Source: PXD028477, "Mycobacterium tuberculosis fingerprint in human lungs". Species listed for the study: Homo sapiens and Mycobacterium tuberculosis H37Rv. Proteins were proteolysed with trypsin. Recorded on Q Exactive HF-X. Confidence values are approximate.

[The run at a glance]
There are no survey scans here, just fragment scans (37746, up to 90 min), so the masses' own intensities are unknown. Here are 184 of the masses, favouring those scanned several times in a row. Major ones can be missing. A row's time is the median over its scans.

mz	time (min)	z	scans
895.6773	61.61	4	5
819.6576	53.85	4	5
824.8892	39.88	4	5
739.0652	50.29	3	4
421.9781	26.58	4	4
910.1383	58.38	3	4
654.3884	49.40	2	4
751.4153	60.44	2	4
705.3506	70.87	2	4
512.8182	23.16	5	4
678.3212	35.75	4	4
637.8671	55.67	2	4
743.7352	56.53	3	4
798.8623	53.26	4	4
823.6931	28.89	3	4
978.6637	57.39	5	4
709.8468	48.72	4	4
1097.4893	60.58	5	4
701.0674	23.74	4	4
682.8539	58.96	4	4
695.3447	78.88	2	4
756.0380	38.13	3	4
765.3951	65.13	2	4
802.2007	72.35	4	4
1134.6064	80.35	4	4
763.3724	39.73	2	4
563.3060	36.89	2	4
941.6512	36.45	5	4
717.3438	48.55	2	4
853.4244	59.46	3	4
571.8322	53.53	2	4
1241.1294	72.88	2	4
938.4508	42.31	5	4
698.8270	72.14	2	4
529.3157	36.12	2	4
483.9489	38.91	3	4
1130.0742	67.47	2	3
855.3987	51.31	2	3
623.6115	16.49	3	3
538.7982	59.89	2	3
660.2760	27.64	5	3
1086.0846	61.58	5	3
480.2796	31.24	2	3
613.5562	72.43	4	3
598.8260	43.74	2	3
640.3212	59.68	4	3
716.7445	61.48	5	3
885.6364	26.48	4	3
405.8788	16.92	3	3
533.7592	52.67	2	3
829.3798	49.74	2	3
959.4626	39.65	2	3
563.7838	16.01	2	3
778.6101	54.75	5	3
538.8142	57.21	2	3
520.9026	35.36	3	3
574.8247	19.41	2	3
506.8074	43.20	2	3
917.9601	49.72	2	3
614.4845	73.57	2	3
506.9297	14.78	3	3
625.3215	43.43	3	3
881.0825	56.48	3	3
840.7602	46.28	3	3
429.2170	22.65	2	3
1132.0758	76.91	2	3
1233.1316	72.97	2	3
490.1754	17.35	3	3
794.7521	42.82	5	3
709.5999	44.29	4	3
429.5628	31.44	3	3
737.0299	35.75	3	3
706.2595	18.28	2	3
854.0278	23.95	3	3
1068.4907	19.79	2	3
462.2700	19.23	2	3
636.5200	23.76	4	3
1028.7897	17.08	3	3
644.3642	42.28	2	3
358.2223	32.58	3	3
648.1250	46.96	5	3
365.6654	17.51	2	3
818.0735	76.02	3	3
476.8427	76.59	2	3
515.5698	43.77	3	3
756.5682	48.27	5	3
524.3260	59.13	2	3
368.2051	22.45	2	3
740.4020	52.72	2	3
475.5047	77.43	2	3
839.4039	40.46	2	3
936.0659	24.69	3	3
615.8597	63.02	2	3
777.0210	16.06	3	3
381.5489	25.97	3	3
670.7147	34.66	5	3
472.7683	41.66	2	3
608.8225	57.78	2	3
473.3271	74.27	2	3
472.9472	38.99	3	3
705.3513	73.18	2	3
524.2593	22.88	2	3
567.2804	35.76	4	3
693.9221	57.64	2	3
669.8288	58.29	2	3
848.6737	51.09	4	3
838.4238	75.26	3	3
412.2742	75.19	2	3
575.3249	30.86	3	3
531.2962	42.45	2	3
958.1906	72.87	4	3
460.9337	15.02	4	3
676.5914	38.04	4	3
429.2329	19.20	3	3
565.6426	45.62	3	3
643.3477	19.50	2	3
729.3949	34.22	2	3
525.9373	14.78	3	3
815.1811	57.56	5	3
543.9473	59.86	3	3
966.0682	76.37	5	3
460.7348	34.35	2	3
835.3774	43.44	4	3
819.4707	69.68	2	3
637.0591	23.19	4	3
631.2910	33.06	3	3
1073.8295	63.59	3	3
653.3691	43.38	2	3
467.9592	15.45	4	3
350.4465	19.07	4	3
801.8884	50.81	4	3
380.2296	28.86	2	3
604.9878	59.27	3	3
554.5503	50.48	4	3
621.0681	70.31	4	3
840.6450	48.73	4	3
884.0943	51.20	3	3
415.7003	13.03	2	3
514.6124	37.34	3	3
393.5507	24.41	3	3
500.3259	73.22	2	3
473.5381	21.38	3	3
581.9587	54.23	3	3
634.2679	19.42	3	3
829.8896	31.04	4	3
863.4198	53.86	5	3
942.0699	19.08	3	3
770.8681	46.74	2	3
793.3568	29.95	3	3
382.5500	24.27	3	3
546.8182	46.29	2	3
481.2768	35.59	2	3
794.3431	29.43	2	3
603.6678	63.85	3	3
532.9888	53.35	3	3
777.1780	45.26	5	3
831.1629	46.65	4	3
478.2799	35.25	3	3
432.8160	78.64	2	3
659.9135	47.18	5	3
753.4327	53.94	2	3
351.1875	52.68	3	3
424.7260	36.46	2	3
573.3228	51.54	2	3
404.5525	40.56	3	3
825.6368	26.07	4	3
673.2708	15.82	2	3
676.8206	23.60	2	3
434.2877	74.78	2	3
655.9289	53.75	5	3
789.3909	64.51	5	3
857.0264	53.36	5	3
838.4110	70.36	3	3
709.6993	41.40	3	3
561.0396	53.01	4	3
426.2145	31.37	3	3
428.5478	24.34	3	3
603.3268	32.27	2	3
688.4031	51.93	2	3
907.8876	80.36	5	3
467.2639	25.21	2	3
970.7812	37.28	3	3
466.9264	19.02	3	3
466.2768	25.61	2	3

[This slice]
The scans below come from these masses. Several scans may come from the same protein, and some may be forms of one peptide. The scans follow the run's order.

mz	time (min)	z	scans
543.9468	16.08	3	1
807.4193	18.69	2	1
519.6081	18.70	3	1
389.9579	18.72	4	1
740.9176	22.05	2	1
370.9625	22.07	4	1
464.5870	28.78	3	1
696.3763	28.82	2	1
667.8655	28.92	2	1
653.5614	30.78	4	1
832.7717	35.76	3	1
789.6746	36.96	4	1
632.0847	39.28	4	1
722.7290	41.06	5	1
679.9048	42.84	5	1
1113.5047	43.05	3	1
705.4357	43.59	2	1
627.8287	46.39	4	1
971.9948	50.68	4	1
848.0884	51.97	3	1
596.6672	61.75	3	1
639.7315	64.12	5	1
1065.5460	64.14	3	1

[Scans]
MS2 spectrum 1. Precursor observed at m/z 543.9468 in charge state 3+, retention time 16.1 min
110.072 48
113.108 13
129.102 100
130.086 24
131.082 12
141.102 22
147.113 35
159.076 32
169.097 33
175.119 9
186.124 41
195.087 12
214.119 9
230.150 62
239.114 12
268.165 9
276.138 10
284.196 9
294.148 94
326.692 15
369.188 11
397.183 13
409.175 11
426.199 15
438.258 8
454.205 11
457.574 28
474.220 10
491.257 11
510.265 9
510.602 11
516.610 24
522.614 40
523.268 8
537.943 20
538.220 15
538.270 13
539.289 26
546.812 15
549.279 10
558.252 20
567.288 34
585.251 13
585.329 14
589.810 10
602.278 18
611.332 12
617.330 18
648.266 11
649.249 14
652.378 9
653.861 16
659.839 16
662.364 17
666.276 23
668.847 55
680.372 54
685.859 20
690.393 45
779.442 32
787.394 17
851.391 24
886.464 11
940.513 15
Peptide matches:
1. TGTHGLLVK(cam)QEDM(ox)K - 90%
Source protein: Alpha-2-macroglobulin (A2M, P01023)
Fragment assignments: imm(H) (110.07), y(1)-H2O (129.10), y(1)-NH3 (130.09), a(2) (131.08), y(1) (147.11), b(2) (159.08), int. HG (195.09), y(2)-CH4SO (230.15), int. TH (239.11), y(2)-H2O (276.14), int. GLL (284.20), y(2) (294.15), a(4) (369.19), b(4) (397.18), y(3) (409.18), y(6)^2 (426.20), b(5) (454.21), y(11)^3 (457.57), y(4)-CH4SO (474.22), y(12)^3 (491.26), y(13)^3 (510.27), y(13)^3 M+1 (510.60), precursor-CH4SO^3 (522.61), y(8)-H2O^2 (523.27), precursor-H2O^3 (537.94), y(4) (538.22), precursor-NH3^3 (538.27), b(10)^2 (546.81), b(6)-H2O (549.28), int. K(cam)QED (558.25), b(6) (567.29), y(10)-CH4SO^2 (585.33), y(5)-CH4SO (602.28), b(11)^2 (611.33), y(10)^2 (617.33), y(5)-H2O (648.27), y(5)-NH3 (649.25), a(7) (652.38), y(11)-CH4SO^2 (653.86), b(12)-H2O^2 (659.84), b(7)-H2O (662.36), y(5) (666.28), b(12)^2 (668.85), b(7) (680.37), y(11)^2 (685.86), b(8) (779.44), y(6)-CH4SO (787.39), y(6) (851.39), y(7)-CH4SO (886.46)

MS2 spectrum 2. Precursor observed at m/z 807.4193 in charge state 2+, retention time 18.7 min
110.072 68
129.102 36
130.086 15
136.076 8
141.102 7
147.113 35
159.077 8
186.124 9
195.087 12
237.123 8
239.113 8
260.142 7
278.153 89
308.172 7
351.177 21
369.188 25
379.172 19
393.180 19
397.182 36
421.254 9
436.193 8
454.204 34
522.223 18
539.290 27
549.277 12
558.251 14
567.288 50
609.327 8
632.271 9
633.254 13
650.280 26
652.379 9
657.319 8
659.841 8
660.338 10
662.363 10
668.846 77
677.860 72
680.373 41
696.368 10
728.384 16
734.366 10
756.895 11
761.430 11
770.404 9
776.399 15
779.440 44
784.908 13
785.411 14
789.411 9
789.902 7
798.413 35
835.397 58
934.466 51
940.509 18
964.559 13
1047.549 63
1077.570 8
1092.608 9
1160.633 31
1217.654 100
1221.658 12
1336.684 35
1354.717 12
Compared with scan 1, this peptide measures about 15.99 Da lighter. Shared peaks include that scan's b(2), b(4), b(5), b(6), b(7), b(8), b(12)^2 and y(1). Shifted by that mass: scan 1's y(2) to 278.15, y(3) to 393.18, y(4) to 522.22, y(5) to 650.28, y(6) to 835.40.
Peptide matches:
1. TGTHGLLVK(cam)QEDMK - 90%
Source protein: Alpha-2-macroglobulin (A2M, P01023)
Fragment assignments: imm(H) (110.07), y(1)-H2O (129.10), y(1)-NH3 (130.09), y(1) (147.11), b(2) (159.08), int. HG (195.09), int. TH (239.11), y(2)-H2O (260.14), y(2) (278.15), int. HGL (308.17), a(4) (369.19), b(4)-H2O (379.17), y(3) (393.18), b(4) (397.18), int. HGLL (421.25), b(5)-H2O (436.19), b(5) (454.20), y(4) (522.22), a(6) (539.29), b(6)-H2O (549.28), int. K(cam)QED (558.25), b(6) (567.29), y(10)^2 (609.33), y(5)-H2O (632.27), y(5)-NH3 (633.25), y(5) (650.28), a(7) (652.38), b(12)-H2O^2 (659.84), b(12)-NH3^2 (660.34), b(7)-H2O (662.36), b(12)^2 (668.85), y(11)^2 (677.86), b(7) (680.37), y(12)^2 (728.38), b(13)^2 (734.37), y(13)^2 (756.90), b(8)-H2O (761.43), b(8) (779.44), precursor-H2O^2 (798.41), y(6) (835.40), y(7) (934.47), b(9) (964.56), y(8) (1047.55), b(10) (1092.61), y(9) (1160.63), y(10) (1217.65), b(11) (1221.66), b(12) (1336.68), y(11) (1354.72)

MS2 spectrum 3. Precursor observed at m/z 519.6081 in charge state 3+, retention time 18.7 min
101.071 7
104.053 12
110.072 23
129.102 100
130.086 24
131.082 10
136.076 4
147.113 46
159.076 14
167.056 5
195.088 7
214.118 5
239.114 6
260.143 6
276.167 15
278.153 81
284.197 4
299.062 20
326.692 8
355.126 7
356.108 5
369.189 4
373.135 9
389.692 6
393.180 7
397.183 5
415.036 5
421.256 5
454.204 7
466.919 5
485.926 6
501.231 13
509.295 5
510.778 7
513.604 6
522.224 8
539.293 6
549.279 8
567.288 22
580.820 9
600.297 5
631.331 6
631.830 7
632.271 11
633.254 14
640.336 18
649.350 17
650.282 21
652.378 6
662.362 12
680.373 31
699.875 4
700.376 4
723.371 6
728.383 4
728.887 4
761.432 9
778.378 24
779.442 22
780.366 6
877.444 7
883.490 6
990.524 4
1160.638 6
Relative to scan 2, the neutral mass is about 57.02 Da lighter. Recurring here: scan 2's b(6), b(7), b(8), y(1), y(2), y(3), y(4) and y(5). Shifted by that mass, divided by the ion's charge: that scan's b(12)^2 to 640.34, y(6) to 778.38, y(7) to 877.44, y(8) to 990.52, y(10) to 1160.64.
Peptide matches:
1. TGTHGLLVKQEDMK - 99%
Source protein: Alpha-2-macroglobulin (A2M, P01023)
Fragment assignments: imm(Q) (101.07), imm(M) (104.05), imm(H) (110.07), y(1)-H2O (129.10), y(1)-NH3 (130.09), a(2) (131.08), y(1) (147.11), b(2) (159.08), int. HG (195.09), int. TH (239.11), y(2)-H2O (260.14), y(2) (278.15), int. GLL (284.20), int. QED-H2O (355.13), a(4) (369.19), int. QED (373.14), y(6)^2 (389.69), y(3) (393.18), b(4) (397.18), int. HGLL (421.26), b(5) (454.20), y(12)^3 (466.92), y(13)^3 (485.93), int. KQED (501.23), b(10)-H2O^2 (509.30), precursor-H2O^3 (513.60), y(4) (522.22), a(6) (539.29), b(6)-H2O (549.28), b(6) (567.29), y(10)^2 (580.82), b(12)-H2O^2 (631.33), b(12)-H2O^2 M+1 (631.83), y(5)-H2O (632.27), y(5)-NH3 (633.25), b(12)^2 (640.34), y(11)^2 (649.35), y(5) (650.28), a(7) (652.38), b(7)-H2O (662.36), b(7) (680.37), y(12)^2 (699.88), y(12)^2 M+1 (700.38), y(13)^2 (728.38), y(13)^2 M+1 (728.89), b(8)-H2O (761.43), y(6) (778.38), b(8) (779.44), y(7) (877.44), y(8) (990.52), y(10) (1160.64)

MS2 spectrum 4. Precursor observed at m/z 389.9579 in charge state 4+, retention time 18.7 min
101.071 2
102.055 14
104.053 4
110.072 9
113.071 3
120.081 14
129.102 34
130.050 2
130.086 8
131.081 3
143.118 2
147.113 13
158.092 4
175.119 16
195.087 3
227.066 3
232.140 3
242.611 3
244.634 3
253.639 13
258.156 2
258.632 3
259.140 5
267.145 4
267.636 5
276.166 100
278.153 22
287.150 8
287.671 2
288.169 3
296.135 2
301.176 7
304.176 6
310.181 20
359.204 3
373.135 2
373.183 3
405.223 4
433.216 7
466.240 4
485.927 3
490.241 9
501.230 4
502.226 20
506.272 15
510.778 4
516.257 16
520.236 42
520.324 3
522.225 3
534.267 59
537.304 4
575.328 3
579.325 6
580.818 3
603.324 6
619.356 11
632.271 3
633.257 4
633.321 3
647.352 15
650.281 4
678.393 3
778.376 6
The same neutral mass as scan 3, in a different charge state and at about the same time. Shared peaks include scan 3's y(1), y(2), y(4), y(5), y(6), y(10)^2 and y(13)^3.
Peptide matches:
1. TGTHGLLVKQEDMK - 90%
Source protein: Alpha-2-macroglobulin (A2M, P01023)
Fragment assignments: imm(Q) (101.07), imm(E) (102.06), imm(M) (104.05), imm(H) (110.07), y(1)-H2O (129.10), y(1)-NH3 (130.09), a(2) (131.08), y(1) (147.11), y(2) (278.15), y(13)^3 (485.93), y(4) (522.23), y(10)^2 (580.82), y(5)-H2O (632.27), y(5)-NH3 (633.26), y(5) (650.28), y(6) (778.38)

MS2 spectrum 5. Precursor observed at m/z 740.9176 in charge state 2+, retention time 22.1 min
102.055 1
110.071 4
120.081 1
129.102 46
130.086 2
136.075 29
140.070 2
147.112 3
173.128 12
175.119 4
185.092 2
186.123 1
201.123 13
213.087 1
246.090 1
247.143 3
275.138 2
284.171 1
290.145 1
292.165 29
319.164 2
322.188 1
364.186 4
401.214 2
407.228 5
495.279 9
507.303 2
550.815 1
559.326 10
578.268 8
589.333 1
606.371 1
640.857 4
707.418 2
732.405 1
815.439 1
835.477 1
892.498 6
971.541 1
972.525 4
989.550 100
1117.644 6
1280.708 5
Peptide matches:
1. SIYKPGQTVK(cam)FR - 90%
Source protein: Alpha-2-macroglobulin (A2M, P01023)
Fragment assignments: imm(F) (120.08), imm(Y) (136.08), a(2) (173.13), y(1) (175.12), b(2) (201.12), int. YK (292.17), y(2) (322.19), b(3) (364.19), y(8)^2 (495.28), y(3) (507.30), y(9)-NH3^2 (550.82), y(9)^2 (559.33), b(5) (589.33), y(4) (606.37), y(10)^2 (640.86), y(5) (707.42), precursor-NH3^2 (732.41), y(6) (835.48), y(7) (892.50), y(8)-H2O (971.54), y(8)-NH3 (972.53), y(8) (989.55), y(9) (1117.64), y(10) (1280.71)

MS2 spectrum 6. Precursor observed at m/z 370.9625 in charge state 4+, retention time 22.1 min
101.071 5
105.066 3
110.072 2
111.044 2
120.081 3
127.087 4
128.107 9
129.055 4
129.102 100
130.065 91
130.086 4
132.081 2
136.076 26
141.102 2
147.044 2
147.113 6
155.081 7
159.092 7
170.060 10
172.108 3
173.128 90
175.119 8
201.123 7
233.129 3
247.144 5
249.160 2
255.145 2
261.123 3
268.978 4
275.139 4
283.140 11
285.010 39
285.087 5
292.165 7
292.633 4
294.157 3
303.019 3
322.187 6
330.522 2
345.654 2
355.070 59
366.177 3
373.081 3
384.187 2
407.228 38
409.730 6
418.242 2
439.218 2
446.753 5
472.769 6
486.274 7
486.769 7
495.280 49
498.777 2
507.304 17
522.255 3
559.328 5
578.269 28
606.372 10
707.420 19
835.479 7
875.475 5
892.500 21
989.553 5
Same neutral mass as scan 5, at another charge and at about the same time. Recurring here: that scan's y(3), y(4), y(5), y(6), y(7), y(8), y(8)^2 and y(9)^2.
Peptide matches:
1. SIYKPGQTVK(cam)FR - 90%
Source protein: Alpha-2-macroglobulin (A2M, P01023)
Fragment assignments: imm(Q) (101.07), imm(F) (120.08), imm(Y) (136.08), a(2) (173.13), y(1) (175.12), b(2) (201.12), int. PGQ (283.14), y(2) (322.19), y(8)^3 (330.52), int. PGQT (384.19), y(6)-NH3^2 (409.73), y(6)^2 (418.24), y(7)^2 (446.75), y(8)-H2O^2 (486.27), y(8)-NH3^2 (486.77), y(8)^2 (495.28), y(3) (507.30), y(9)^2 (559.33), y(4) (606.37), y(5) (707.42), y(6) (835.48), y(7) (892.50), y(8) (989.55)

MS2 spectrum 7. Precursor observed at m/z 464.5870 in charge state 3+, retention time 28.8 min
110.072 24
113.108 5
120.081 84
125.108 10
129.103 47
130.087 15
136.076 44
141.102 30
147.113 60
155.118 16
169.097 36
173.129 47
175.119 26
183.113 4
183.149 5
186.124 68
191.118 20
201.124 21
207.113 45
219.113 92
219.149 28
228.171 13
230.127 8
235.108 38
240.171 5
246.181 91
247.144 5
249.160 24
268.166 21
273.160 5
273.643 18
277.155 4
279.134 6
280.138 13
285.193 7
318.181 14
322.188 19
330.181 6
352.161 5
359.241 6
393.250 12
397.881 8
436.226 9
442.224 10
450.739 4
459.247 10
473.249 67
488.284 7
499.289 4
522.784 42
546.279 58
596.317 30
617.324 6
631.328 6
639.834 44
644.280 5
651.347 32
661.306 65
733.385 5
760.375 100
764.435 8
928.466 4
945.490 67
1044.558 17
Peptide matches:
1. LSFVK(cam)VDSHFR - 90%
Source protein: Alpha-2-macroglobulin (A2M, P01023)
Fragment assignments: imm(H) (110.07), imm(F) (120.08), a(2) (173.13), y(1) (175.12), b(2)-H2O (183.11), b(2) (201.12), int. SF-CO (207.11), int. FV-CO (219.15), y(3)^2 (230.13), int. SF (235.11), int. FV (247.14), y(4)^2 (273.64), int. VK(cam) (285.19), y(2) (322.19), b(3)-H2O (330.18), y(9)^3 (397.88), y(3)-NH3 (442.22), y(3) (459.25), y(7)^2 (473.25), int. VK(cam)VD (499.29), y(8)^2 (522.78), y(4) (546.28), y(9)^2 (596.32), y(10)^2 (639.83), y(5)-NH3 (644.28), y(5) (661.31), y(6) (760.38), y(7)-NH3 (928.47), y(7) (945.49), y(8) (1044.56)

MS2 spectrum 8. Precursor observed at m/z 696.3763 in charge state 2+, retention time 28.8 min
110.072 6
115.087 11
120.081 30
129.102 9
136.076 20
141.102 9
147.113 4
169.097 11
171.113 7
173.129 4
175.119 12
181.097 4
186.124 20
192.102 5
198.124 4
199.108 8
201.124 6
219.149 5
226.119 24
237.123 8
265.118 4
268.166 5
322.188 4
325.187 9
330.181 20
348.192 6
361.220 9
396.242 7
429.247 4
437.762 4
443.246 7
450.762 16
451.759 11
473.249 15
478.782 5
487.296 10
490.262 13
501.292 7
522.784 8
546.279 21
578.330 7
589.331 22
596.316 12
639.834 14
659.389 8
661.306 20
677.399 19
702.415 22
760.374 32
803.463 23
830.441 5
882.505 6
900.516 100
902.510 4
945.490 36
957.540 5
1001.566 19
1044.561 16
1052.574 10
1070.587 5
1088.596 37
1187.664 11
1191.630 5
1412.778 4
Same neutral mass as scan 7, at another charge and at about the same time. The peaks in common include that scan's y(5), y(6), y(7), y(7)^2, y(8), y(8)^2, y(9)^2 and y(10)^2.
Peptide matches:
1. LSFVK(cam)VDSHFR - 90%
Source protein: Alpha-2-macroglobulin (A2M, P01023)
Fragment assignments: imm(H) (110.07), imm(F) (120.08), a(2) (173.13), y(1) (175.12), b(2) (201.12), y(2) (322.19), b(3)-H2O (330.18), b(3) (348.19), b(4)-H2O (429.25), y(7)^2 (473.25), y(8)^2 (522.78), y(4) (546.28), y(9)^2 (596.32), y(10)^2 (639.83), y(5) (661.31), y(6) (760.37), y(7) (945.49), y(8) (1044.56), y(9) (1191.63)

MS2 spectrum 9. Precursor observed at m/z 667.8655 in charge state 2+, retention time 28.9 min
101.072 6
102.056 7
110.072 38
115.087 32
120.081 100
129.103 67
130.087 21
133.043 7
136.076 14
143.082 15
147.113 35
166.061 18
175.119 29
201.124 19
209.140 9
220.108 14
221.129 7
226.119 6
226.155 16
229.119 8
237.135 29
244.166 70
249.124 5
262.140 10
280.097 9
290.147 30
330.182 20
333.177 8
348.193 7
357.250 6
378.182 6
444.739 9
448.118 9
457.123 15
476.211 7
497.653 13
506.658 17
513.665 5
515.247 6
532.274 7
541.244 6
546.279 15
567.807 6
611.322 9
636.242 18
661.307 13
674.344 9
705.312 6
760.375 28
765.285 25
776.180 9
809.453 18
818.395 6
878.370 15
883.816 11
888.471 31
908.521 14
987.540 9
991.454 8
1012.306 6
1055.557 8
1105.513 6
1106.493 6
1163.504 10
Against scan 8, the neutral mass is about 57.02 Da lighter. Recurring here: scan 8's b(2), b(3), y(1), y(4), y(5) and y(6). Shifted by that mass, divided by the ion's charge: scan 8's y(7) to 888.47, y(7)^2 to 444.74, y(8) to 987.54, y(9)^2 to 567.81, y(10)^2 to 611.32.
Peptide matches:
1. LSFVKVDSHFR - 99%
Source protein: Alpha-2-macroglobulin (A2M, P01023)
Fragment assignments: imm(H) (110.07), imm(F) (120.08), y(1) (175.12), b(2) (201.12), b(3)-H2O (330.18), b(3) (348.19), y(7)^2 (444.74), y(4) (546.28), y(9)^2 (567.81), y(10)^2 (611.32), y(5) (661.31), y(6) (760.38), y(7) (888.47), y(8) (987.54)

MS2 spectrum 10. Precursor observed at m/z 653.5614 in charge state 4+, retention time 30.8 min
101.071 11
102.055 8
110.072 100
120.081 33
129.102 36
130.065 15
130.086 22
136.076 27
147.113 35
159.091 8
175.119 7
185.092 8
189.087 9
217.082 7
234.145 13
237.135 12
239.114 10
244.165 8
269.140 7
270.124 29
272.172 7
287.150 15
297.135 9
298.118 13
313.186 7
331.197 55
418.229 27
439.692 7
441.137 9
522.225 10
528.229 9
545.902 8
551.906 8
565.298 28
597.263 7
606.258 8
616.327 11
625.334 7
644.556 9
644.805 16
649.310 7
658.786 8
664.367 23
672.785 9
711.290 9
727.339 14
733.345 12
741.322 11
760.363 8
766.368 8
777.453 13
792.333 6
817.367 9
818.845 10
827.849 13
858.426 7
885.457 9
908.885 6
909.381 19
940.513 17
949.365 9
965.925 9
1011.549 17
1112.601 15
Peptide matches:
1. QWVSEEHEEAHHTAYLVFSPSK - 99%
Source protein: Alpha-2-macroglobulin (A2M, P01023)
Fragment assignments: a(1) (101.07), imm(E) (102.06), imm(H) (110.07), imm(F) (120.08), y(1)-H2O (129.10), y(1)-NH3 (130.09), imm(Y) (136.08), y(1) (147.11), imm(W) (159.09), int. SP (185.09), int. SE-CO (189.09), int. SE (217.08), y(2) (234.15), int. HT (239.11), a(2) (287.15), b(2)-H2O (297.14), b(2)-NH3 (298.12), y(3)-H2O (313.19), y(3) (331.20), y(4) (418.23), b(7)-H2O^2 (439.69), y(5) (565.30), y(11)-H2O^2 (616.33), y(11)^2 (625.33), precursor-NH3^4 (649.31), y(6) (664.37), b(11)-H2O^2 (672.79), y(19)^3 (733.35), b(6)-H2O (741.32), y(20)^3 (766.37), y(7) (777.45), b(13)-NH3^2 (792.33), b(14)-NH3^2 (827.85), y(15)^2 (858.43), b(15)-H2O^2 (908.89), b(15)-NH3^2 (909.38), y(8) (940.51), b(16)-NH3^2 (965.93), y(9) (1011.55), y(10) (1112.60)

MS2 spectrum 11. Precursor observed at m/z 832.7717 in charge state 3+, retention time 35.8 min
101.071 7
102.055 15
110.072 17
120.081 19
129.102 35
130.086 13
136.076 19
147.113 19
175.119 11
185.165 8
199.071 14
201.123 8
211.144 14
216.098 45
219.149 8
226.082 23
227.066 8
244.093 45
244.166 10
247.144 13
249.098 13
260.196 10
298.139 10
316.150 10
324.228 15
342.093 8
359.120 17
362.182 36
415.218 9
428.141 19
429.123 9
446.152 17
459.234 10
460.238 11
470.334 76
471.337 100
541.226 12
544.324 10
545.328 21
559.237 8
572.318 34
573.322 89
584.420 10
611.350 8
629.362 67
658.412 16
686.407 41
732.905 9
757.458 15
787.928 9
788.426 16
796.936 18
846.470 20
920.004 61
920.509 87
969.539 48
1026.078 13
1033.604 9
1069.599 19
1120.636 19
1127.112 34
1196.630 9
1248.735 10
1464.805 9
Peptide matches:
1. NEDSLVFVQTDKSIYKPGQTVK - 99%
Source protein: Alpha-2-macroglobulin (A2M, P01023)
Fragment assignments: imm(Q) (101.07), imm(E) (102.06), imm(F) (120.08), y(1)-H2O (129.10), y(1)-NH3 (130.09), imm(Y) (136.08), y(1) (147.11), int. SL (201.12), a(2) (216.10), int. VF-CO (219.15), b(2)-H2O (226.08), b(2)-NH3 (227.07), b(2) (244.09), int. VF (247.14), int. DSL-H2O (298.14), int. DSL (316.15), b(3)-NH3 (342.09), b(3) (359.12), int. DSLV (415.22), b(4)-H2O (428.14), b(4)-NH3 (429.12), b(4) (446.15), b(5)-H2O (541.23), b(5) (559.24), y(6)-H2O (611.35), y(6) (629.36), y(13)^2 (732.91), y(7) (757.46), y(14)-H2O^2 (787.93), y(14)-NH3^2 (788.43), y(14)^2 (796.94), y(15)^2 (846.47), y(16)^2 (920.00), y(16)^2 M+1 (920.51), y(17)^2 (969.54), y(18)^2 (1026.08), y(9) (1033.60), y(19)^2 (1069.60), y(10) (1120.64), y(20)^2 (1127.11), y(11) (1248.74), y(13) (1464.81)

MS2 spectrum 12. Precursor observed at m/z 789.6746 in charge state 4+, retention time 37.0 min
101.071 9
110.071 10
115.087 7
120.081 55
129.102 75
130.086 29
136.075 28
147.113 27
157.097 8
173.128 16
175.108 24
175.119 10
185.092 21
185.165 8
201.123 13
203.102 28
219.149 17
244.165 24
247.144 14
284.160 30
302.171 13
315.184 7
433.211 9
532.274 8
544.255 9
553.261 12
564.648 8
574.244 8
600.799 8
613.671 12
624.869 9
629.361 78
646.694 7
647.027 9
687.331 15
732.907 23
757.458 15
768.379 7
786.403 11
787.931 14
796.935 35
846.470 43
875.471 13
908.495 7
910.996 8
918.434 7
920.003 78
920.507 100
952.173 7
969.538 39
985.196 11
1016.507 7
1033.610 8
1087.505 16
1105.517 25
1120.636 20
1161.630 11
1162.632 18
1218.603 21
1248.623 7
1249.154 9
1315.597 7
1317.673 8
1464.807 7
Compared with scan 11, this peptide measures about 659.38 Da heavier. The peaks in common include scan 11's y(9), y(10), y(13), y(13)^2, y(14)^2, y(15)^2, y(16)^2 and y(17)^2. Shifted by that mass: that scan's b(4) to 1105.52 (b(10) here), b(5) to 1218.60 (b(11) here).
Peptide matches:
1. TTVMVKNEDSLVFVQTDKSIYKPGQTVK - 99%
Source protein: Alpha-2-macroglobulin (A2M, P01023)
Fragment assignments: imm(Q) (101.07), imm(F) (120.08), y(1)-H2O (129.10), y(1)-NH3 (130.09), imm(Y) (136.08), y(1) (147.11), int. TV-CO (173.13), a(2) (175.11), b(2)-H2O (185.09), int. TV (201.12), b(2) (203.10), int. VF-CO (219.15), int. VF (247.14), b(3)-H2O (284.16), b(3) (302.17), y(6)^2 (315.18), b(4) (433.21), b(10)-H2O^2 (544.26), b(10)^2 (553.26), y(15)^3 (564.65), b(11)-H2O^2 (600.80), y(16)^3 (613.67), y(11)^2 (624.87), y(6) (629.36), y(17)^3 (646.69), y(17)^3 M+1 (647.03), y(13)^2 (732.91), y(7) (757.46), y(14)-H2O^2 (787.93), y(14)^2 (796.94), y(15)^2 (846.47), y(24)^3 (908.50), y(16)-H2O^2 (911.00), y(16)^2 (920.00), y(16)^2 M+1 (920.51), y(25)^3 (952.17), y(17)^2 (969.54), y(26)^3 (985.20), y(9) (1033.61), b(10)-H2O (1087.51), b(10) (1105.52), y(10) (1120.64), b(11) (1218.60), b(12) (1317.67), y(13) (1464.81)

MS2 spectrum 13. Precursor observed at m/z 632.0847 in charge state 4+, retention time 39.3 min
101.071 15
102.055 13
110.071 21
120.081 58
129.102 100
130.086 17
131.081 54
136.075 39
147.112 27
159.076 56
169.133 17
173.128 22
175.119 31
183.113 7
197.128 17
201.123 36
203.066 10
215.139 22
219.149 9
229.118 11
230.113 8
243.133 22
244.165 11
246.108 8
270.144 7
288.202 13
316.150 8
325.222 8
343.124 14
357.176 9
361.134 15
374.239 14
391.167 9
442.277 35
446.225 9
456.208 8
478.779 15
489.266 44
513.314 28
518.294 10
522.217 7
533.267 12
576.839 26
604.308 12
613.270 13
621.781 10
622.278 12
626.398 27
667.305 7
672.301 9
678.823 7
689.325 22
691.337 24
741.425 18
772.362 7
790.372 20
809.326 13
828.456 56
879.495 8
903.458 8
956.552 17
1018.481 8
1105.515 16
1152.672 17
Peptide matches:
1. QEDMKGHFSISIPVKSDIAPVAR - 90%
Source protein: Alpha-2-macroglobulin (A2M, P01023)
Fragment assignments: a(1) (101.07), imm(E) (102.06), imm(H) (110.07), imm(F) (120.08), y(1) (175.12), a(2) (230.11), int. SDI (316.15), int. PVK (325.22), y(4) (442.28), y(9)^2 (478.78), y(5) (513.31), b(9)-NH3^2 (522.22), y(11)^2 (576.84), b(11)-H2O^2 (621.78), b(11)-NH3^2 (622.28), y(6) (626.40), y(7) (741.43), b(7)-NH3 (809.33), y(8) (828.46), y(9) (956.55), y(11) (1152.67)

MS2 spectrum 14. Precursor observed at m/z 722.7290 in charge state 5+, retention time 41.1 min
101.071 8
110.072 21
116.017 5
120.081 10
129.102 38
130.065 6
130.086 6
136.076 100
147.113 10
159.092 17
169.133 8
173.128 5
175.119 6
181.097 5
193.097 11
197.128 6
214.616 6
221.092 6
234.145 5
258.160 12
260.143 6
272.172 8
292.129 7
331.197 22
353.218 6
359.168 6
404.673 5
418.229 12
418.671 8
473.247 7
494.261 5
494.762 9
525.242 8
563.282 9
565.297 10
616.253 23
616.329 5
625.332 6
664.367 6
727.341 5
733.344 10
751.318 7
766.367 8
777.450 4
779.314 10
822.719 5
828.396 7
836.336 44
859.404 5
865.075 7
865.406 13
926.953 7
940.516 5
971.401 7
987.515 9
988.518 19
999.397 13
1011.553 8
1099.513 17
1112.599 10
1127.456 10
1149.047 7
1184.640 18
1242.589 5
Against scan 10, the neutral mass is about 998.39 Da heavier. The peaks in common include scan 10's y(6), y(7), y(8), y(9), y(10), y(11)^2, y(19)^3 and y(20)^3.
Peptide matches:
1. DRSPC(cam)YGYQWVSEEHEEAHHTAYLVFSPSK - 99%
Source protein: Alpha-2-macroglobulin (A2M, P01023)
Fragment assignments: imm(Q) (101.07), imm(H) (110.07), imm(F) (120.08), y(1)-H2O (129.10), y(1)-NH3 (130.09), imm(Y) (136.08), y(1) (147.11), imm(W) (159.09), int. YG-CO (193.10), int. YG (221.09), y(2) (234.15), int. YQ (292.13), y(3) (331.20), b(3) (359.17), y(4) (418.23), b(7)^2 (418.67), y(5) (565.30), b(5) (616.25), y(11)-H2O^2 (616.33), y(11)^2 (625.33), y(6) (664.37), y(19)^3 (733.34), a(6) (751.32), y(20)^3 (766.37), y(7) (777.45), b(6) (779.31), y(21)^3 (828.40), b(7) (836.34), y(16)^2 (926.95), y(8) (940.52), a(8) (971.40), b(8) (999.40), y(9) (1011.55), y(19)^2 (1099.51), y(10) (1112.60), b(9) (1127.46), y(20)^2 (1149.05)

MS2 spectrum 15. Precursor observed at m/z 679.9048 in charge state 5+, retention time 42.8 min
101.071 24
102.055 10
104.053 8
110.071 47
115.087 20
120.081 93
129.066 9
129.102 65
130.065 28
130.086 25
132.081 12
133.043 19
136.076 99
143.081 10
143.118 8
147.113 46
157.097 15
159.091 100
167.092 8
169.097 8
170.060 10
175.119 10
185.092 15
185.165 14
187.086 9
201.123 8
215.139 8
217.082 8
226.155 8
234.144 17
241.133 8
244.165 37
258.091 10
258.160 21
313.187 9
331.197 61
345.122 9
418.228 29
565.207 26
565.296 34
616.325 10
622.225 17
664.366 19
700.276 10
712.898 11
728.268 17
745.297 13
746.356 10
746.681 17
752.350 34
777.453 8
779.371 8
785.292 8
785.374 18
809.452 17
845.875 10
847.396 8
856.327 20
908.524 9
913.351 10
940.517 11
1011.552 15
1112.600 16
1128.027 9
Peptide matches:
1. SPC(cam)YGYQWVSEEHEEAHH(cam)TAYLVFSPSK - 15%
2. SPC(cam)YGYQWVSEEHEEAH(cam)HTAYLVFSPSK - 15%
3. SPC(cam)YGYQWVSEEH(cam)EEAHHTAYLVFSPSK - 15%
4. SPC(cam)YGYQWVSEEHEE(cam)AHHTAYLVFSPSK - 5%
5. something unlisted - 50%
Too few site-determining ions to place the modification firmly.
Source protein: Alpha-2-macroglobulin (A2M, P01023), if the peptide is right
Fragment assignments (top candidate): imm(Q) (101.07), imm(E) (102.06), imm(H) (110.07), imm(F) (120.08), y(1)-H2O (129.10), y(1)-NH3 (130.09), imm(C(cam)) (133.04), imm(Y) (136.08), y(1) (147.11), a(2) (157.10), imm(W) (159.09), b(2) (185.09), int. SE (217.08), y(2) (234.14), int. PC(cam) (258.09), y(3)-H2O (313.19), y(3) (331.20), b(3) (345.12), y(4) (418.23), b(5) (565.21), y(5) (565.30), y(6) (664.37), a(6) (700.28), b(6) (728.27), y(19)^3 (752.35), y(7) (777.45), y(20)^3 (785.37), y(21)^3 (847.40), b(7) (856.33), y(8) (940.52), y(9) (1011.55), y(10) (1112.60), y(19)^2 (1128.03)

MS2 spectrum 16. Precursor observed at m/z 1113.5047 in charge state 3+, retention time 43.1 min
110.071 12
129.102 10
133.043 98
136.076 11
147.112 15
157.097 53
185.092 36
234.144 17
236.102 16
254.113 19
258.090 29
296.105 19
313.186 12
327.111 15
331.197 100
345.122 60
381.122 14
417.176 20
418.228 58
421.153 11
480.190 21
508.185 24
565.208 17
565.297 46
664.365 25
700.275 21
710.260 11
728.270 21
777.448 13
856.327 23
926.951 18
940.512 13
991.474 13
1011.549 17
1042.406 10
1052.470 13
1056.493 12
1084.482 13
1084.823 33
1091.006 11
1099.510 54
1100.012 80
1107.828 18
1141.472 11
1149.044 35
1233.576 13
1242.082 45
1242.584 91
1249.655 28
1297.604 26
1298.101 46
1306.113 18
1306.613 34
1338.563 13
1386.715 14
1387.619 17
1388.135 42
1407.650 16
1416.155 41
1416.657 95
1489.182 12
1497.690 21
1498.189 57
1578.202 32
Relative to scan 14, the neutral mass is about 271.12 Da lighter. The peaks in common include that scan's y(5), y(6), y(7), y(8), y(9), y(16)^2, y(19)^2 and y(20)^2. Shifted by that mass: that scan's b(6) to 508.19 (b(4) here), b(7) to 565.21 (b(5) here), b(8) to 728.27 (b(6) here), b(9) to 856.33 (b(7) here).
Peptide matches:
1. SPC(cam)YGYQWVSEEHEEAHHTAYLVFSPSK - 99%
Source protein: Alpha-2-macroglobulin (A2M, P01023)
Fragment assignments: imm(H) (110.07), y(1)-H2O (129.10), imm(C(cam)) (133.04), imm(Y) (136.08), y(1) (147.11), a(2) (157.10), b(2) (185.09), y(2) (234.14), int. PC(cam) (258.09), y(3)-H2O (313.19), b(3)-H2O (327.11), y(3) (331.20), b(3) (345.12), int. C(cam)YG (381.12), y(4) (418.23), int. PC(cam)Y (421.15), a(4) (480.19), b(4) (508.19), b(5) (565.21), y(5) (565.30), y(6) (664.37), a(6) (700.28), b(6)-H2O (710.26), b(6) (728.27), y(7) (777.45), b(7) (856.33), y(16)^2 (926.95), y(8) (940.51), y(17)^2 (991.47), y(9) (1011.55), b(8) (1042.41), y(27)^3 (1084.48), y(27)^3 M+1 (1084.82), y(19)^2 (1099.51), y(19)^2 M+1 (1100.01), precursor-NH3^3 (1107.83), b(9) (1141.47), y(20)^2 (1149.04), y(21)-NH3^2 (1233.58), y(21)^2 (1242.08), y(21)^2 M+1 (1242.58), y(11) (1249.66), y(22)-NH3^2 (1297.60), y(22)-NH3^2 M+1 (1298.10), y(22)^2 (1306.11), y(22)^2 M+1 (1306.61), y(12) (1386.72), y(24)-NH3^2 (1407.65), y(24)^2 (1416.16), y(24)^2 M+1 (1416.66), y(25)-NH3^2 (1489.18), y(25)^2 (1497.69), y(25)^2 M+1 (1498.19)

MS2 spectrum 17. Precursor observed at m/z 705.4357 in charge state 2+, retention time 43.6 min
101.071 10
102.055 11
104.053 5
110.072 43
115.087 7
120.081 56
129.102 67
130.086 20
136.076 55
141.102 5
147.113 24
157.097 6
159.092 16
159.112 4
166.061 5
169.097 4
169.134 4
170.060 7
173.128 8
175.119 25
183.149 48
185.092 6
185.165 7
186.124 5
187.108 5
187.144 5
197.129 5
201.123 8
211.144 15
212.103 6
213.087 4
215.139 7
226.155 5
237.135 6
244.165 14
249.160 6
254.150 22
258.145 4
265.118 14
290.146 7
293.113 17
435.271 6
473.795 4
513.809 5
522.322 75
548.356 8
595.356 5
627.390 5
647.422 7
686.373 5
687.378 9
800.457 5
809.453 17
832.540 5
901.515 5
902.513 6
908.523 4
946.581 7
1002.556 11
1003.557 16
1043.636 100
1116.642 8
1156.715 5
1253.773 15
Peptide matches:
1. GVPIPNK(cam)VIFIR - 90%
Source protein: Alpha-2-macroglobulin (A2M, P01023)
Fragment assignments: imm(F) (120.08), a(2) (129.10), b(2) (157.10), int. VP-CO (169.13), y(1) (175.12), int. PI-CO (183.15), int. VP (197.13), int. PI (211.14), int. PN (212.10), a(3) (226.16), b(3) (254.15), y(3) (435.27), y(7)^2 (473.80), y(8)-NH3^2 (513.81), y(8)^2 (522.32), y(4) (548.36), y(10)^2 (627.39), y(5) (647.42), y(6) (832.54), y(7) (946.58), y(8) (1043.64), y(9) (1156.72), y(10) (1253.77)

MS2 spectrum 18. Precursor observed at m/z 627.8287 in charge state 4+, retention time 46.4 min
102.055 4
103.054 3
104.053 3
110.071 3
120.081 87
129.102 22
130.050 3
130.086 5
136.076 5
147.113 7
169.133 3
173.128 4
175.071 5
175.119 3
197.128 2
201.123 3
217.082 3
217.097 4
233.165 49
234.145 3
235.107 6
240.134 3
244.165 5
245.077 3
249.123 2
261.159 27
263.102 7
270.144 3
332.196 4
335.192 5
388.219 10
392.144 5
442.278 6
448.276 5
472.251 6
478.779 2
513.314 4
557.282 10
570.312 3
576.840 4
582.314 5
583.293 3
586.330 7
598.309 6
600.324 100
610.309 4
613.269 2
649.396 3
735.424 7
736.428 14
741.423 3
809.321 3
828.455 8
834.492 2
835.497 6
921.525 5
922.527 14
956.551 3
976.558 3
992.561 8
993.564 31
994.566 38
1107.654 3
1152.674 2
Against scan 13, the neutral mass is about 17.02 Da lighter. The peaks in common include that scan's y(4), y(5), y(7), y(8), y(9), y(9)^2, y(11) and y(11)^2.
Peptide matches:
1. (pyro)-QEDMKGHFSISIPVKSDIAPVAR - 90%
Source protein: Alpha-2-macroglobulin (A2M, P01023)
Fragment assignments: imm(E) (102.06), imm(M) (104.05), imm(H) (110.07), imm(F) (120.08), y(1) (175.12), y(4) (442.28), y(9)^2 (478.78), y(5) (513.31), y(11)^2 (576.84), b(11)-H2O^2 (613.27), y(7) (741.42), b(7) (809.32), y(8) (828.46), y(9) (956.55), y(11) (1152.67)
Looks chimeric with: FLASVSTVLTSK, 2+, precursor 626.86. Ions: y(1) (147.11), y(2) (234.15), b(2) (261.16), b(3) (332.20), y(3) (335.19), y(4) (448.28), y(7) (735.42), y(8) (834.49), y(9) (921.53), y(10) (992.56)

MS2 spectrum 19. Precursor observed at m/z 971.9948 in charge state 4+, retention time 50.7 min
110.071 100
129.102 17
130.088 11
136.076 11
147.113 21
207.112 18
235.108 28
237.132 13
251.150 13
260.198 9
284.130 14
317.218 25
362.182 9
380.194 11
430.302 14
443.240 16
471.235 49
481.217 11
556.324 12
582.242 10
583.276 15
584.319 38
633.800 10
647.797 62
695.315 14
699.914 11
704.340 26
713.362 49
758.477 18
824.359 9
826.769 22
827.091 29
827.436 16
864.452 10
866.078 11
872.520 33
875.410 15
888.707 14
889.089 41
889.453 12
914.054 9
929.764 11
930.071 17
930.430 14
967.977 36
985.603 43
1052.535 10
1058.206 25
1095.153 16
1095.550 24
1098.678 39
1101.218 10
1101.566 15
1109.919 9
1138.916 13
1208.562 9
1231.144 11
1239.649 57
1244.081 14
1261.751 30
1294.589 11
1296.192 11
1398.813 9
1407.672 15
Peptide matches:
1. SFVHLEPMSHELPC(cam)GHTQTVQAHYILNGGTLLGLK - 99%
Source protein: Alpha-2-macroglobulin (A2M, P01023)
Fragment assignments: imm(H) (110.07), y(1)-H2O (129.10), y(1)-NH3 (130.09), imm(Y) (136.08), y(1) (147.11), a(2) (207.11), b(2) (235.11), int. VH (237.13), int. HL (251.15), y(2) (260.20), y(3) (317.22), int. HLE-H2O (362.18), int. HLE (380.19), y(4) (430.30), a(4) (443.24), b(4) (471.24), a(5) (556.32), b(10)^2 (583.28), b(5) (584.32), b(11)^2 (647.80), int. PMSHEL (695.32), y(13)^2 (699.91), b(12)^2 (704.34), b(6) (713.36), y(8) (758.48), y(23)^3 (826.77), y(9) (872.52), b(23)^3 (875.41), y(32)^4 (888.71), b(24)^3 (929.76), y(10) (985.60), y(29)^3 (1058.21), y(11) (1098.68), y(30)^3 (1101.22), y(31)^3 (1138.92), b(21)^2 (1208.56), y(23)-NH3^2 (1231.14), y(23)^2 (1239.65), b(22)^2 (1244.08), y(12) (1261.75), b(11) (1294.59), y(24)^2 (1296.19), y(13) (1398.81), b(12) (1407.67)

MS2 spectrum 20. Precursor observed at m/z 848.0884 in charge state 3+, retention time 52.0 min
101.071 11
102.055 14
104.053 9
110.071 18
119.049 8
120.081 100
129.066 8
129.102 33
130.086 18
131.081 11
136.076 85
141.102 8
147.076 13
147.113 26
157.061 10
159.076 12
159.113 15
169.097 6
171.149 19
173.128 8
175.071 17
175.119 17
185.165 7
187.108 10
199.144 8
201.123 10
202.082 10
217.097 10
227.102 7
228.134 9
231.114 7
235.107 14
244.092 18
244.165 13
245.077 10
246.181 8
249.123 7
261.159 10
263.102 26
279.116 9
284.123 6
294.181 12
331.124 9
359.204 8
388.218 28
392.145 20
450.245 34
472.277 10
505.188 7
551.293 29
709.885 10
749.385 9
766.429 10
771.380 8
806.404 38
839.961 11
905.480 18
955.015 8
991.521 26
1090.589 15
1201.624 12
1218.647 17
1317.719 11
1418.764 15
Peptide matches:
1. SSSNEEVMFLTVQVK(cam)GPTQEFK - 90%
Source protein: Alpha-2-macroglobulin (A2M, P01023)
Fragment assignments: imm(Q) (101.07), imm(E) (102.06), imm(M) (104.05), imm(F) (120.08), y(1)-H2O (129.10), y(1)-NH3 (130.09), a(2) (147.08), y(1) (147.11), b(2)-H2O (157.06), int. TV-CO (173.13), b(2) (175.07), int. TV (201.12), int. SN (202.08), int. VQ (228.13), int. VM (231.11), b(3)-H2O (244.09), int. FL (261.16), int. MF (279.12), y(2) (294.18), int. SNE (331.12), b(5) (505.19), y(12)^2 (709.89), y(6) (749.39), y(13)^2 (766.43), y(7) (806.40), y(14)^2 (839.96), y(15)^2 (905.48), y(16)^2 (955.02), y(8) (991.52), y(9) (1090.59), y(10)-NH3 (1201.62), y(10) (1218.65), y(11) (1317.72), y(12) (1418.76)

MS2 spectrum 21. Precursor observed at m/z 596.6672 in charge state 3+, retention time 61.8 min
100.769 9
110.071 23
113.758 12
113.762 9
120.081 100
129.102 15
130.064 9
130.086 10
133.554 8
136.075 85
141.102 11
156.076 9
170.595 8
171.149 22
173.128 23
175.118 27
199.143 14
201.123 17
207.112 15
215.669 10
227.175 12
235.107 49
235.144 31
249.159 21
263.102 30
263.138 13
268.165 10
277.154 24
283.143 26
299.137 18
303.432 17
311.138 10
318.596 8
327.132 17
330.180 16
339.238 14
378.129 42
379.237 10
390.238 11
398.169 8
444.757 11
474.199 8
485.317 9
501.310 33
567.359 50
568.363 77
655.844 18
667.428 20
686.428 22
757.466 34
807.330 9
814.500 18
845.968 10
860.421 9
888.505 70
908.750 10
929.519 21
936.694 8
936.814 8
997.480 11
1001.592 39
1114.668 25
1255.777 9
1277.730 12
Peptide matches:
1. LSFYYLIMAK(cam)GGIVR - 75%
2. something unlisted - 25%
Source protein: Alpha-2-macroglobulin (A2M, P01023), if the peptide is right
Fragment assignments: imm(F) (120.08), imm(Y) (136.08), a(2) (173.13), y(1) (175.12), b(2) (201.12), b(3)-H2O (330.18), y(7)^2 (379.24), int. YLI (390.24), int. SFY (398.17), y(8)^2 (444.76), int. FYY (474.20), y(5) (501.31), y(6) (686.43), y(7) (757.47), y(8) (888.51), y(9) (1001.59), y(10) (1114.67), y(11) (1277.73)

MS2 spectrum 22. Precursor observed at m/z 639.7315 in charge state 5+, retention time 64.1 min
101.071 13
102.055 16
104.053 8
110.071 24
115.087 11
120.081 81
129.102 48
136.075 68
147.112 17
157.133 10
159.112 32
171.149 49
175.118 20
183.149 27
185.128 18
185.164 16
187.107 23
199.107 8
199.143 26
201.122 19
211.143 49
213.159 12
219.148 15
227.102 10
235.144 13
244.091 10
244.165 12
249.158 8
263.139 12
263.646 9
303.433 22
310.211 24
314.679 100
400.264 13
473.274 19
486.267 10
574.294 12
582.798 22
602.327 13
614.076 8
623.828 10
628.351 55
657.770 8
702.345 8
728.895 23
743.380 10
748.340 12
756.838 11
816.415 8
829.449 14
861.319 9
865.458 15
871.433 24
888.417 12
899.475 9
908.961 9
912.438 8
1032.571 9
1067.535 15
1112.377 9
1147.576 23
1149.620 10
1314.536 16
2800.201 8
Peptide matches:
1. VVSMDENFHPLNELIPLVYIQDPK(cam)GNR - 35%
2. something unlisted - 65%
Source protein: Alpha-2-macroglobulin (A2M, P01023), if the peptide is right
Fragment assignments: imm(Q) (101.07), imm(E) (102.06), imm(M) (104.05), imm(H) (110.07), imm(F) (120.08), imm(Y) (136.08), int. VS-CO (159.11), a(2) (171.15), y(1) (175.12), int. PL-CO (183.15), int. LV-CO (185.16), int. VS (187.11), b(2) (199.14), int. PL (211.14), int. LV (213.16), int. VY-CO (235.14), int. EN (244.09), int. VY (263.14), int. PLV (310.21), y(5)^2 (314.68), int. PLVY (473.27), y(12)^3 (486.27), y(9)^2 (574.29), y(10)^2 (623.83), y(5) (628.35), y(12)^2 (728.90), y(6) (743.38), b(13)^2 (756.84), y(7) (871.43), y(9) (1147.58)

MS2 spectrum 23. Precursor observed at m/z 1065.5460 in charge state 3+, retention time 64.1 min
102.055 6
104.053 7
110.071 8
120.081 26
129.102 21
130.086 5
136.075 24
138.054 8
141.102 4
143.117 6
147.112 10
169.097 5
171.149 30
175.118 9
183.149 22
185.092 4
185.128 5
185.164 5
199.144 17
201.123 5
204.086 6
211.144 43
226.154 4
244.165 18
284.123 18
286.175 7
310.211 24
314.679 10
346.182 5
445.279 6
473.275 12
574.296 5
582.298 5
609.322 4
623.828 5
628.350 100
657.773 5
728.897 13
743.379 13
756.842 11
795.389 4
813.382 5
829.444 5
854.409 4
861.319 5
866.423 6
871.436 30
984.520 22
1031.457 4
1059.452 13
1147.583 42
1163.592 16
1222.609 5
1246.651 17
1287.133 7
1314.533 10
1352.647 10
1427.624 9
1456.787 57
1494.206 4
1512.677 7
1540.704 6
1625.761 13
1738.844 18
Peptide matches:
1. VVSMDENFHPLNELIPLVYIQDPK(cam)GNR - 70%
2. something unlisted - 30%
Source protein: Alpha-2-macroglobulin (A2M, P01023), if the peptide is right
Fragment assignments: imm(E) (102.06), imm(M) (104.05), imm(H) (110.07), imm(F) (120.08), imm(Y) (136.08), a(2) (171.15), y(1) (175.12), int. PL-CO (183.15), b(2) (199.14), int. PL (211.14), b(3) (286.18), int. PLV (310.21), y(5)^2 (314.68), y(3) (346.18), int. PLVY (473.28), y(9)^2 (574.30), y(10)^2 (623.83), y(5) (628.35), y(12)^2 (728.90), y(6) (743.38), b(13)^2 (756.84), b(14)^2 (813.38), y(7)-NH3 (854.41), y(7) (871.44), y(8) (984.52), a(9) (1031.46), b(9) (1059.45), y(9) (1147.58), y(10) (1246.65), y(12) (1456.79), b(13) (1512.68), b(14) (1625.76), b(15) (1738.84)

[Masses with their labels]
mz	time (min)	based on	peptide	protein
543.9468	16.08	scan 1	TGTHGLLVK(cam)QEDM(ox)K	A2M
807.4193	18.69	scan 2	TGTHGLLVK(cam)QEDMK	A2M
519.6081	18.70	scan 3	TGTHGLLVKQEDMK	A2M
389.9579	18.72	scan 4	TGTHGLLVKQEDMK	A2M
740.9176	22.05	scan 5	SIYKPGQTVK(cam)FR	A2M
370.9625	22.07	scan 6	SIYKPGQTVK(cam)FR	A2M
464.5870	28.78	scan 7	LSFVK(cam)VDSHFR	A2M
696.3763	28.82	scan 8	LSFVK(cam)VDSHFR	A2M
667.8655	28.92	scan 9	LSFVKVDSHFR	A2M
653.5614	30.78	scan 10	QWVSEEHEEAHHTAYLVFSPSK	A2M
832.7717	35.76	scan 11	NEDSLVFVQTDKSIYKPGQTVK	A2M
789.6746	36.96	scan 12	TTVMVKNEDSLVFVQTDKSIYKPGQTVK	A2M
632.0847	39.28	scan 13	QEDMKGHFSISIPVKSDIAPVAR	A2M
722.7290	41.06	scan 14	DRSPC(cam)YGYQWVSEEHEEAHHTAYLVFSPSK	A2M
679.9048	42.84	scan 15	SPC(cam)YGYQWVSEEHEEAHH(cam)TAYLVFSPSK (only a guess)	A2M, if the peptide is right
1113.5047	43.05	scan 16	SPC(cam)YGYQWVSEEHEEAHHTAYLVFSPSK	A2M
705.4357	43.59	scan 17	GVPIPNK(cam)VIFIR	A2M
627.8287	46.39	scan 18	(pyro)-QEDMKGHFSISIPVKSDIAPVAR	A2M
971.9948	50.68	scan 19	SFVHLEPMSHELPC(cam)GHTQTVQAHYILNGGTLLGLK	A2M
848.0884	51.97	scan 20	SSSNEEVMFLTVQVK(cam)GPTQEFK	A2M
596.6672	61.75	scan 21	LSFYYLIMAK(cam)GGIVR (uncertain)	A2M, if the peptide is right
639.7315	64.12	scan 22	VVSMDENFHPLNELIPLVYIQDPK(cam)GNR (only a guess)	A2M, if the peptide is right
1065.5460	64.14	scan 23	VVSMDENFHPLNELIPLVYIQDPK(cam)GNR (uncertain)	A2M, if the peptide is right

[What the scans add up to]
- Scans 1, 2, 3, 4, 5, 6, 7, 8, 9, 10, 11, 12, 13, 14, 16, 17, 18, 19 and 20: 12 peptides of Alpha-2-macroglobulin (A2M, P01023). These scans cover residues 94-115, 118-147, 350-360, 376-387, 427-491 and 508-539 of its 1474 residues. Scans 15, 21, 22 and 23 may belong here too.